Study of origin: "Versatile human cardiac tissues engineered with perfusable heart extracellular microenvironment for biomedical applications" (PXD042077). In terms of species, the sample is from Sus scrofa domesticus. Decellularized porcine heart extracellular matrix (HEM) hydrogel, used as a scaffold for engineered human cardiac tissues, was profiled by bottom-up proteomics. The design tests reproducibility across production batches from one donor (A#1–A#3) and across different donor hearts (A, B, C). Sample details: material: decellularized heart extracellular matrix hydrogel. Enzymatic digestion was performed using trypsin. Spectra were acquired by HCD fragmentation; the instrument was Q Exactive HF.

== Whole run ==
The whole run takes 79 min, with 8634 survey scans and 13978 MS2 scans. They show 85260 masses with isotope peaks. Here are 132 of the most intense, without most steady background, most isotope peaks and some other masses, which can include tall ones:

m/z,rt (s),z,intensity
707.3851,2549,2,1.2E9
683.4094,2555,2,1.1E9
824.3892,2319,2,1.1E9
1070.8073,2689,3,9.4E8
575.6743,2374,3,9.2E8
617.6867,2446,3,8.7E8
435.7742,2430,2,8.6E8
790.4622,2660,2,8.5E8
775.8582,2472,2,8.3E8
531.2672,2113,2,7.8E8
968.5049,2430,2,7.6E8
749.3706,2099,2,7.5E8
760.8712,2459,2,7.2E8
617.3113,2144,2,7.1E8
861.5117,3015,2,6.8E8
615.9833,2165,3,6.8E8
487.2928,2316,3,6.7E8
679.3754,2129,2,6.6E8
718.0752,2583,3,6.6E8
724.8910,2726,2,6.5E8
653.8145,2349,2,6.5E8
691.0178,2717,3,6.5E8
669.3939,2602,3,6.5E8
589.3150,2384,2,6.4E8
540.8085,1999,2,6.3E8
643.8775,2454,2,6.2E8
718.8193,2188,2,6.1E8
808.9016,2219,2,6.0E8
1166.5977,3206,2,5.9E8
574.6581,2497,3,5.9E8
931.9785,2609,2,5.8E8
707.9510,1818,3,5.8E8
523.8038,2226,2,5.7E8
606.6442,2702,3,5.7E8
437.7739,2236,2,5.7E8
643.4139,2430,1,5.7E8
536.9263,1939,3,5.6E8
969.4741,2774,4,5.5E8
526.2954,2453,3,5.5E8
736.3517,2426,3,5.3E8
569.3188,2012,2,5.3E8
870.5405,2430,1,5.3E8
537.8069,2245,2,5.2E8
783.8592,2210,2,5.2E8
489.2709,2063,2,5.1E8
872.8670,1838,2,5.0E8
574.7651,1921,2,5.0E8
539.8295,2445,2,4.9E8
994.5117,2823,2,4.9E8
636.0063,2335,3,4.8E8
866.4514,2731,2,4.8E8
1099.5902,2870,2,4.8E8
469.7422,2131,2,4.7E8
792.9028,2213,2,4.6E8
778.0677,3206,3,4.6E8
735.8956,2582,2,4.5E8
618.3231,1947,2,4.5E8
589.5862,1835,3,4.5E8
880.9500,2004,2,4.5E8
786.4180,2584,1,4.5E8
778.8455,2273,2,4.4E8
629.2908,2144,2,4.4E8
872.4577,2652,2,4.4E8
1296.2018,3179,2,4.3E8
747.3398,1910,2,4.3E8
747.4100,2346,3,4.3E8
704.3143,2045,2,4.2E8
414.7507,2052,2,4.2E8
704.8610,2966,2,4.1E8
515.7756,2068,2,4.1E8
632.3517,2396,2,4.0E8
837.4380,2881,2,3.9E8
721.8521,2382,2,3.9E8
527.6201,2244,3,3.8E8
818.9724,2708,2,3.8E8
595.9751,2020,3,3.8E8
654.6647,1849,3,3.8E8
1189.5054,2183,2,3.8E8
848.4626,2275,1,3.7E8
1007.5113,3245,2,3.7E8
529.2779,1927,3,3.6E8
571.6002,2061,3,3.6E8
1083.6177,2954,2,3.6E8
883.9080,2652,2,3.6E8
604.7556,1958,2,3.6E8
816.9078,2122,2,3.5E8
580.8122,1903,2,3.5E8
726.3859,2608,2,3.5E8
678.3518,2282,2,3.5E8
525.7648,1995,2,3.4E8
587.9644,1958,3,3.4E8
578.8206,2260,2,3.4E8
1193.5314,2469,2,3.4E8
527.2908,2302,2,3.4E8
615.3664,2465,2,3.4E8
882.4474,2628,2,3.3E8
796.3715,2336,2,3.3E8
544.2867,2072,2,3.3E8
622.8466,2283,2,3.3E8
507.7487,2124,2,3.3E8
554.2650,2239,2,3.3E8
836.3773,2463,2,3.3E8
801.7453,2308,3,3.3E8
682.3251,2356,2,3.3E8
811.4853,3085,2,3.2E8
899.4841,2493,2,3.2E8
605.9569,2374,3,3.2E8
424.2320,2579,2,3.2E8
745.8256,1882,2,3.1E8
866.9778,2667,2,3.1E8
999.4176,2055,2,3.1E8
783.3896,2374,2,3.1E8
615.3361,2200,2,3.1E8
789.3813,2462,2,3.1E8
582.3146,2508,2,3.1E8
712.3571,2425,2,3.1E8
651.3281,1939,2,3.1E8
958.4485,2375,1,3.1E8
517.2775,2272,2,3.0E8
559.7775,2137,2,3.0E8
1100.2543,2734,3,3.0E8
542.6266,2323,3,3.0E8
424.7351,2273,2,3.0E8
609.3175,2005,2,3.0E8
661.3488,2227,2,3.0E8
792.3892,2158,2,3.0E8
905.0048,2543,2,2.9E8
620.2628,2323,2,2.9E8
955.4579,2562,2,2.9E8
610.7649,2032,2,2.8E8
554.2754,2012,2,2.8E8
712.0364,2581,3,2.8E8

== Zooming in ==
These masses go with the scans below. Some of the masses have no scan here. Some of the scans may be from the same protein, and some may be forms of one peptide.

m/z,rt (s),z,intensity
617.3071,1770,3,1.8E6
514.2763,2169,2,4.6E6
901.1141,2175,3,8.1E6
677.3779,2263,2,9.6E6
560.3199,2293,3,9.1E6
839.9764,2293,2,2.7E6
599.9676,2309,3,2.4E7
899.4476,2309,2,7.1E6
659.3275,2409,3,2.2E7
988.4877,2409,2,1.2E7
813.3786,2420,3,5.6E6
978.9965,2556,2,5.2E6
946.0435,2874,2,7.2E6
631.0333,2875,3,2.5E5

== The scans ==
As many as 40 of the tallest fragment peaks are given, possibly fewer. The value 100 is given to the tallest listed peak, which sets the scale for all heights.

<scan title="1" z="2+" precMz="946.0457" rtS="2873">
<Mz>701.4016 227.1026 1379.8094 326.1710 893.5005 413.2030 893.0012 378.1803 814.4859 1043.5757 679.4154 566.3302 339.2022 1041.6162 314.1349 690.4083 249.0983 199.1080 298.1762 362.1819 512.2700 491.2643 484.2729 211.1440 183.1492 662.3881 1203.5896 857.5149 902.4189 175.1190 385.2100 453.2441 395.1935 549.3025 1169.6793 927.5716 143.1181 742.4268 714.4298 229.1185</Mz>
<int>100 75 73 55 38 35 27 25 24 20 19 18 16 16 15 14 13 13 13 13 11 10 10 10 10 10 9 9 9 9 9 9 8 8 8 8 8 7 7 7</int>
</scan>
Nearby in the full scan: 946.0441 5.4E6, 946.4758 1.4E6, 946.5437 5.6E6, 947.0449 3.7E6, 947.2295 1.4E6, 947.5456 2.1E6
Match: VSPEVPLQNLLPLIC[Carbamidomethyl]AK
Estimated confidence: strong, 90%
Not ruled out: none in contention
Annotation: internal PL-CO (183.1492), internal PE-CO (199.1080), internal PL (211.1440), internal PE (227.1026), internal EV (229.1185), internal SPE (314.1349), internal PEV (326.1710), internal PLQ (339.2022), y_3+ (378.1803), a_4+ (385.2100), b_4-H2O+ (395.1935), b_4+ (413.2030), internal PLQN (453.2441), a_5+ (484.2729), y_4+ (491.2643), b_5+ (512.2700), internal PLQNL (566.3302), internal PLQNLL (679.4154), y_12++ (690.4083), y_6+ (701.4016), y_7+ (814.4859), y_8+ (927.5716), y_9+ (1041.6162), y_10+ (1169.6793), y_12+ (1379.8094)

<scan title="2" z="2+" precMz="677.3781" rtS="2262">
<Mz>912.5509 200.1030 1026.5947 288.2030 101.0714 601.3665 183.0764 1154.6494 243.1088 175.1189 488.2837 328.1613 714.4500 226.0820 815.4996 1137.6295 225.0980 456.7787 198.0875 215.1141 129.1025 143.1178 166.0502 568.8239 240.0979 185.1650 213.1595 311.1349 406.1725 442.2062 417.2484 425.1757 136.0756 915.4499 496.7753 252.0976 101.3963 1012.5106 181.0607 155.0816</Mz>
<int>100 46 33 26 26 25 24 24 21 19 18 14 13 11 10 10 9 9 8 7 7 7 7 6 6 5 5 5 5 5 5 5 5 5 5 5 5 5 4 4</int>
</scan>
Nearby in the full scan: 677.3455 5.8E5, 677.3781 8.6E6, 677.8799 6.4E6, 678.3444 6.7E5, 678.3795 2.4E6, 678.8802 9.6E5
Match: AQQNPTLLAELR
Estimated confidence: very strong, 99%
Not ruled out: none in contention
Annotation: Q immonium (101.0714), y_1+ (175.1189), b_2-NH3+ (183.0764), b_2+ (200.1030), internal QN-CO (215.1141), internal QN (243.1088), y_2+ (288.2030), b_3-NH3+ (311.1349), b_3+ (328.1613), y_3+ (417.2484), b_4-NH3+ (425.1757), b_4+ (442.2062), y_8++ (456.7787), y_4+ (488.2837), y_10-H2O++ (568.8239), y_5+ (601.3665), y_6+ (714.4500), y_7+ (815.4996), y_8+ (912.5509), y_9+ (1026.5947), y_10-NH3+ (1137.6295), y_10+ (1154.6494)

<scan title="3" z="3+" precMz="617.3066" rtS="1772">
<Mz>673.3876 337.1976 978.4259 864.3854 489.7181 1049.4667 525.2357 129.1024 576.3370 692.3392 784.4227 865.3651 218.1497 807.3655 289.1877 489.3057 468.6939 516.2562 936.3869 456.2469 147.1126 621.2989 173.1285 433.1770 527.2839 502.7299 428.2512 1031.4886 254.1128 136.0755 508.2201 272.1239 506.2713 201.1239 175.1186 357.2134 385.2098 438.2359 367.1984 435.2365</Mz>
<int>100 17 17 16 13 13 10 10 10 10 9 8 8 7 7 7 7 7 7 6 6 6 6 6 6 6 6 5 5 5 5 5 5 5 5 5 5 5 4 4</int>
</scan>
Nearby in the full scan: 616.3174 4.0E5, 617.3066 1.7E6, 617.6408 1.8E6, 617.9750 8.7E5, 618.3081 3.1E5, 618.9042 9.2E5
Match: LPSHADAN[Deamidated]GNAQPSSLAAK
Estimated confidence: very strong, 98%
Not ruled out: none in contention
Annotation: y_1-H2O+ (129.1024), y_1+ (147.1126), y_2-NH3+ (201.1239), y_2+ (218.1497), internal PSS-H2O (254.1128), internal PSS (272.1239), y_3+ (289.1877), y_7++ (337.1976), internal PSSL (385.2098), b_4+ (435.2365), internal PSSLA (456.2469), y_5+ (489.3057), b_10++ (489.7181), b_5+ (506.2713), b_11++ (525.2357), internal PSSLAA (527.2839), y_6+ (576.3370), b_6+ (621.2989), y_7+ (673.3876), b_7+ (692.3392), y_8-NH3+ (784.4227), b_8+ (807.3655), b_9+ (864.3854), b_10+ (978.4259), b_11+ (1049.4667)

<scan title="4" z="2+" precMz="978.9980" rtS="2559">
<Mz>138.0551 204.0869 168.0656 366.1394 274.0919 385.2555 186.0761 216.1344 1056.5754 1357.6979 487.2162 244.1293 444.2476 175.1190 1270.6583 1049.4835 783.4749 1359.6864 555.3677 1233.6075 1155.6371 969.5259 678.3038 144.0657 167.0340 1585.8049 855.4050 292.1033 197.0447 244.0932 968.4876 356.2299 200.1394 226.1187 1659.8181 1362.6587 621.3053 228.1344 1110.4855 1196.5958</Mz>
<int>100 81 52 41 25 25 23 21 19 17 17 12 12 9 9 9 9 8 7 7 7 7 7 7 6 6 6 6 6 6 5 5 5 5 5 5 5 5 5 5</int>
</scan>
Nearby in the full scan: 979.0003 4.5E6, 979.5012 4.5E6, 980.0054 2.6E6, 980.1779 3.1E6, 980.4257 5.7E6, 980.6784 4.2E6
Match: [Carbamidomethyl]-SVQDLSDVSADEVGIPLR
Estimated confidence: moderate, 70%
Not ruled out: none in contention
Annotation: y_1+ (175.1190), a_2+ (216.1344), b_2-H2O+ (226.1187), b_2+ (244.1293), y_3+ (385.2555), b_4+ (487.2162), y_5+ (555.3677), y_7+ (783.4749), y_9+ (969.5259), y_10+ (1056.5754), y_11+ (1155.6371), y_12+ (1270.6583), y_13+ (1357.6979), y_15+ (1585.8049)

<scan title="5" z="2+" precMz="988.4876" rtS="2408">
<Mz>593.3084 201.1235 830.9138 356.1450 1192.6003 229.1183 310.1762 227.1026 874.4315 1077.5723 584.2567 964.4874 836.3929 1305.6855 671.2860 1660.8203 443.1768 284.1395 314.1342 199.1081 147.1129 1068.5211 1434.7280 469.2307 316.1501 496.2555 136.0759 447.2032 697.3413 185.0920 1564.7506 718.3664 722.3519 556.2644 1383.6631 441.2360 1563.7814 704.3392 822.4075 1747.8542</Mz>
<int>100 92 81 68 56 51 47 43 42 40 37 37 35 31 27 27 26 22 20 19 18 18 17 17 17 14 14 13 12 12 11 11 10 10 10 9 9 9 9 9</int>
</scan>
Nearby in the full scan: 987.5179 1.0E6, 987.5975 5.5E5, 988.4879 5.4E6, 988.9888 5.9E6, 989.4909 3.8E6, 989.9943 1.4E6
Match: DISPEEIDLKNEPWYK
Estimated confidence: very strong, 99%
Not ruled out: none in contention
Annotation: Y immonium (136.0759), y_1+ (147.1129), internal SP (185.0920), internal PE-CO (199.1081), a_2+ (201.1235), internal PE (227.1026), b_2+ (229.1183), internal PW (284.1395), y_2+ (310.1762), internal SPE (314.1342), b_3+ (316.1501), internal PEE (356.1450), internal SPEE (443.1768), internal PWY (447.2032), internal PEEI (469.2307), y_3+ (496.2555), internal PEEID (584.2567), y_4+ (593.3084), b_6+ (671.2860), internal PEEIDL (697.3413), y_5-H2O+ (704.3392), y_5+ (722.3519), y_13-NH3++ (822.4075), y_13++ (830.9138), y_6+ (836.3929), y_14++ (874.4315), y_7+ (964.4874), y_8+ (1077.5723), y_9+ (1192.6003), y_10+ (1305.6855), b_12+ (1383.6631), y_11+ (1434.7280), y_12+ (1563.7814), y_13+ (1660.8203), y_14+ (1747.8542)

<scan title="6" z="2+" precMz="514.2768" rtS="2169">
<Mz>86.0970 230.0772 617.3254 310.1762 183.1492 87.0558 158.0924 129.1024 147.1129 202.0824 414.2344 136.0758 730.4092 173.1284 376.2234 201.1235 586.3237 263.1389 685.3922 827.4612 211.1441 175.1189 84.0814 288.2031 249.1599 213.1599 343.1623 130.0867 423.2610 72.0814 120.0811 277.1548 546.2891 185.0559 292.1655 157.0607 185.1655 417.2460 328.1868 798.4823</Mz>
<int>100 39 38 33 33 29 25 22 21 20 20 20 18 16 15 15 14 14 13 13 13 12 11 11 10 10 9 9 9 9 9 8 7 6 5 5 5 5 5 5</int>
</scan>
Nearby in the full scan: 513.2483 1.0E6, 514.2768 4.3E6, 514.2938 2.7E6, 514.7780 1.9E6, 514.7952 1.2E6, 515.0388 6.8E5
Match: [Carbamidomethyl]-GDIVYIYK
Estimated confidence: moderate, 70%
Not ruled out: none in contention
Annotation: V immonium (72.0814), K-NH3 immonium (84.0814), L/I immonium (86.0970), a_1+ (87.0558), y_1-H2O+ (129.1024), y_1-NH3+ (130.0867), Y immonium (136.0758), y_1+ (147.1129), internal IV-CO (185.1655), a_2+ (202.0824), internal IV (213.1599), b_2+ (230.0772), internal YI-CO (249.1599), internal VY (263.1389), internal YI (277.1548), y_2-H2O+ (292.1655), y_2+ (310.1762), internal DIV (328.1868), b_3+ (343.1623), internal IVY (376.2234), y_3+ (423.2610), y_4+ (586.3237), y_5+ (685.3922), y_6+ (798.4823)

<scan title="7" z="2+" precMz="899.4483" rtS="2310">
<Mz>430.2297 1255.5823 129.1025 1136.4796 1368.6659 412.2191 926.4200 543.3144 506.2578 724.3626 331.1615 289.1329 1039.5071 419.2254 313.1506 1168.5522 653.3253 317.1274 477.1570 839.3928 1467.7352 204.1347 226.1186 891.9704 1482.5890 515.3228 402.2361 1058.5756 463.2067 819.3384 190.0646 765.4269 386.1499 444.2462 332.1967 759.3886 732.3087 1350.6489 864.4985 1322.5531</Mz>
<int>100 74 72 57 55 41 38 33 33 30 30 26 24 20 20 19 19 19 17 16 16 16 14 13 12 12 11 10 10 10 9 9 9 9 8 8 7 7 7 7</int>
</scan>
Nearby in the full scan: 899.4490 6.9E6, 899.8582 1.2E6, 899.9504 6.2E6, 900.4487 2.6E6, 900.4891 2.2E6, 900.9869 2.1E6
Match: SDKVISELSDAFSSQGK
Estimated confidence: very strong, 99%
Not ruled out: none in contention
Annotation: y_1-H2O+ (129.1025), y_2+ (204.1347), b_3-H2O+ (313.1506), b_3+ (331.1615), y_3+ (332.1967), a_4+ (402.2361), b_4-H2O+ (412.2191), y_4+ (419.2254), b_4+ (430.2297), y_5+ (506.2578), a_5+ (515.3228), b_5+ (543.3144), y_6+ (653.3253), y_7+ (724.3626), b_7+ (759.3886), y_8+ (839.3928), y_9+ (926.4200), y_10+ (1039.5071), y_11+ (1168.5522), y_12+ (1255.5823), y_13-H2O+ (1350.6489), y_13+ (1368.6659), y_14+ (1467.7352)

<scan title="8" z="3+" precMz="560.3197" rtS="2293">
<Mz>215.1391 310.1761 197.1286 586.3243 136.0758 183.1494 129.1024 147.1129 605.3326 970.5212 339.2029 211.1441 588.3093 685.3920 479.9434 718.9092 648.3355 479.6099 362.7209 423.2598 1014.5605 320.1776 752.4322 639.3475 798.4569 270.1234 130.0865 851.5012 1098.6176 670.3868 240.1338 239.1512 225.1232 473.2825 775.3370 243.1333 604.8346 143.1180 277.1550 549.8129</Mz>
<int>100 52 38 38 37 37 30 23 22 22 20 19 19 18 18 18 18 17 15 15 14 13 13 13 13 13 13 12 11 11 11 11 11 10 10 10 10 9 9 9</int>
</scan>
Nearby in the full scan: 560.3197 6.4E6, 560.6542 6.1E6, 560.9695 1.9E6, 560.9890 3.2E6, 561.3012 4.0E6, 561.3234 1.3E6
Match: ELPLQKGDIVYIYK
Estimated confidence: very strong, 99%
Not ruled out: none in contention
Annotation: y_1-H2O+ (129.1024), y_1-NH3+ (130.0865), Y immonium (136.0758), y_1+ (147.1129), internal LP-CO (183.1494), internal LP (211.1441), a_2+ (215.1391), b_2-H2O+ (225.1232), b_2+ (243.1333), internal YI (277.1550), y_2+ (310.1761), internal PLQ (339.2029), y_3+ (423.2598), y_12+++ (479.6099), y_12+++ iso1 (479.9434), y_9++ (549.8129), y_4+ (586.3243), y_10-H2O++ (604.8346), y_10-NH3++ (605.3326), internal PLQKGD (639.3475), y_11++ (670.3868), y_5+ (685.3920), y_12++ (718.9092), y_8+ (970.5212), y_9+ (1098.6176)

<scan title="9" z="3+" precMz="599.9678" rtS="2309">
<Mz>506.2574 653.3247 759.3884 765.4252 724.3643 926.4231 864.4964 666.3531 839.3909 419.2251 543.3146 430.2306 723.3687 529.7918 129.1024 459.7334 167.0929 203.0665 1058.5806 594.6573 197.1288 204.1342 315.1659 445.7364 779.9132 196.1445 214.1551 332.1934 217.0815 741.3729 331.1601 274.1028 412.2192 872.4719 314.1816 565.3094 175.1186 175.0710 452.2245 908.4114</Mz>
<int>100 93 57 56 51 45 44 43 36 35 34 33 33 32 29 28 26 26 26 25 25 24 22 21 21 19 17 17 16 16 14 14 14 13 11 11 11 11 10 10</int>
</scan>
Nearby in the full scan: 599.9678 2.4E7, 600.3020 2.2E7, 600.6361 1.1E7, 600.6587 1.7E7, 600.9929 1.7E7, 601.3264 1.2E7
Same neutral mass as scan 7, in a different charge state and at about the same time. Shared peaks include that scan's y_2+, y_3+, y_4+, y_5+, y_6+, y_7+, y_8+ and y_9+.
Match: SDKVISELSDAFSSQGK
Estimated confidence: very strong, 99%
Not ruled out: none in contention
Annotation: y_1-H2O+ (129.1024), a_2+ (175.0710), b_2+ (203.0665), y_2+ (204.1342), internal SE (217.0815), internal SDA (274.1028), y_3-H2O+ (314.1816), y_3-NH3+ (315.1659), b_3+ (331.1601), y_3+ (332.1934), b_4-H2O+ (412.2192), y_4+ (419.2251), b_4+ (430.2306), y_5+ (506.2574), b_5+ (543.3146), y_6+ (653.3247), y_7+ (724.3643), b_7-H2O+ (741.3729), b_7+ (759.3884), y_8+ (839.3909), b_8+ (872.4719), y_9-H2O+ (908.4114), y_9+ (926.4231)

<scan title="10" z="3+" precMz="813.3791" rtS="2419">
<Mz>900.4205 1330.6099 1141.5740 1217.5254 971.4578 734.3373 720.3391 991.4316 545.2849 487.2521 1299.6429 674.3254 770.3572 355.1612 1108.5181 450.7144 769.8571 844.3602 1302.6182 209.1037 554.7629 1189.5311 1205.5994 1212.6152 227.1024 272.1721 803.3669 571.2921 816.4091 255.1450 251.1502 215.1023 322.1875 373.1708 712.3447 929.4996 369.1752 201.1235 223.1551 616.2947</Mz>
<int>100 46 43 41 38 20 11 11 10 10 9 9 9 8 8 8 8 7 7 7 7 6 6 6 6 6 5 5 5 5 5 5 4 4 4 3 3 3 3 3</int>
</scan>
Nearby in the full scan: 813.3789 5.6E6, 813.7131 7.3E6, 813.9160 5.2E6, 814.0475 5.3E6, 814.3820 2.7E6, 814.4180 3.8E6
Match: C[Pyro-carbamidomethyl]LSSEQRFPELHAPEESWPR
Estimated confidence: moderate, 65%
Not ruled out: none in contention
Annotation: internal LS (201.1235), internal HA (209.1037), internal LH-CO (223.1551), internal PE (227.1024), internal LH (251.1502), y_2-NH3+ (255.1450), y_2+ (272.1721), internal LHA (322.1875), y_7++ (450.7144), internal FPEL (487.2521), y_4+ (545.2849), y_9++ (554.7629), y_5+ (674.3254), b_12++ (734.3373), b_13++ (769.8571), b_13++ iso1 (770.3572), y_6+ (803.3669), b_7+ (844.3602), y_7+ (900.4205), y_8+ (971.4578), b_8+ (991.4316), y_9+ (1108.5181), a_10+ (1189.5311), b_10+ (1217.5254), a_11+ (1302.6182), b_11+ (1330.6099)

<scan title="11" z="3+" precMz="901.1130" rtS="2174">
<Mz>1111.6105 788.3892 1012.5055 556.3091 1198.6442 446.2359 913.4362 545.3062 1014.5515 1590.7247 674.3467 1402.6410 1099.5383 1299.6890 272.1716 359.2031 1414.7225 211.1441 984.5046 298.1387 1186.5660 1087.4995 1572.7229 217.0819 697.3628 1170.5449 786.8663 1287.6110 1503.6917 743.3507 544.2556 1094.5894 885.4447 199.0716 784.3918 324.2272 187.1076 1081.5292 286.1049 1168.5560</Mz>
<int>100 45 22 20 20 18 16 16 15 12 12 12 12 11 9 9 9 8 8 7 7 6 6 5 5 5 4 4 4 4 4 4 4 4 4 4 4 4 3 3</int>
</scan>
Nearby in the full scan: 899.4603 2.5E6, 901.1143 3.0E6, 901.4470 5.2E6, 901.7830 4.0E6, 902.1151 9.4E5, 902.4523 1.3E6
Match: VSEPDRTGAVSSTDTSPLLNEVSSPR
Estimated confidence: very strong, 99%
Not ruled out: none in contention
Annotation: b_2+ (187.1076), internal SE-H2O (199.0716), internal PL (211.1441), internal SE (217.0819), y_2+ (272.1716), b_3-H2O+ (298.1387), internal PLL (324.2272), y_3+ (359.2031), y_4+ (446.2359), y_5+ (545.3062), y_10++ (556.3091), y_6+ (674.3467), b_15-H2O++ (743.3507), b_16-H2O++ (786.8663), y_7+ (788.3892), a_9+ (885.4447), b_9+ (913.4362), a_10+ (984.5046), b_10+ (1012.5055), y_9+ (1014.5515), b_11-H2O+ (1081.5292), y_10-NH3+ (1094.5894), b_11+ (1099.5383), y_10+ (1111.6105), b_12-H2O+ (1168.5560), b_12+ (1186.5660), y_11+ (1198.6442), b_13+ (1287.6110), y_12+ (1299.6890), b_14+ (1402.6410), y_13+ (1414.7225), b_15+ (1503.6917), b_16-H2O+ (1572.7229), b_16+ (1590.7247)

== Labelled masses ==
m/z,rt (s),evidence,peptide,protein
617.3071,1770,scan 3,LPSHADAN[Deamidated]GNAQPSSLAAK,Sorbin and SH3 domain-containing protein 1 isoform X1 (A0A481AWR3)
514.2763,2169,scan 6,[Carbamidomethyl]-GDIVYIYK (uncertain),"Sorbin and SH3 domain-containing protein 1 isoform X1 (A0A481AWR3), if the peptide is right"
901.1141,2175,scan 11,VSEPDRTGAVSSTDTSPLLNEVSSPR,Sorbin and SH3 domain-containing protein 1 isoform X1 (A0A481AWR3)
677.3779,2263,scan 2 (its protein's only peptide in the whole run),AQQNPTLLAELR,DTNA (rests on one peptide)
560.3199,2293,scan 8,ELPLQKGDIVYIYK,Sorbin and SH3 domain-containing protein 1 isoform X1 (A0A481AWR3)
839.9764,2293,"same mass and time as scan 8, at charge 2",ELPLQKGDIVYIYK,Sorbin and SH3 domain-containing protein 1 isoform X1 (A0A481AWR3)
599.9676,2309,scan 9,SDKVISELSDAFSSQGK,Sorbin and SH3 domain-containing protein 1 isoform X1 (A0A481AWR3)
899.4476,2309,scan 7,SDKVISELSDAFSSQGK,Sorbin and SH3 domain-containing protein 1 isoform X1 (A0A481AWR3)
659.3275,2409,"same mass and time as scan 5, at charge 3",DISPEEIDLKNEPWYK,Sorbin and SH3 domain-containing protein 1 isoform X1 (A0A481AWR3)
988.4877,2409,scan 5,DISPEEIDLKNEPWYK,Sorbin and SH3 domain-containing protein 1 isoform X1 (A0A481AWR3)
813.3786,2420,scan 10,C[Pyro-carbamidomethyl]LSSEQRFPELHAPEESWPR (uncertain),"Sorbin and SH3 domain-containing protein 1 isoform X1 (A0A481AWR3), if the peptide is right"
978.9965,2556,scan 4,[Carbamidomethyl]-SVQDLSDVSADEVGIPLR (uncertain),"Sorbin and SH3 domain-containing protein 1 isoform X1 (A0A481AWR3), if the peptide is right"
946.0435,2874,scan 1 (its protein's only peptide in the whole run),VSPEVPLQNLLPLIC[Carbamidomethyl]AK,Protein cordon-bleu isoform X1 (A0A480EDX6) (rests on one peptide)
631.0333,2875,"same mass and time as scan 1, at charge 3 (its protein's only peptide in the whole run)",VSPEVPLQNLLPLIC[Carbamidomethyl]AK,Protein cordon-bleu isoform X1 (A0A480EDX6) (rests on one peptide)

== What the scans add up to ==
- Scans 3, 5, 7, 8, 9 and 11: 5 peptides of Sorbin and SH3 domain-containing protein 1 isoform X1 (A0A481AWR3). These scans cover residues 74-92, 215-240, 511-526, 768-781 and 1057-1073 of its 1309 residues. Scans 4, 6 and 10 may belong here too.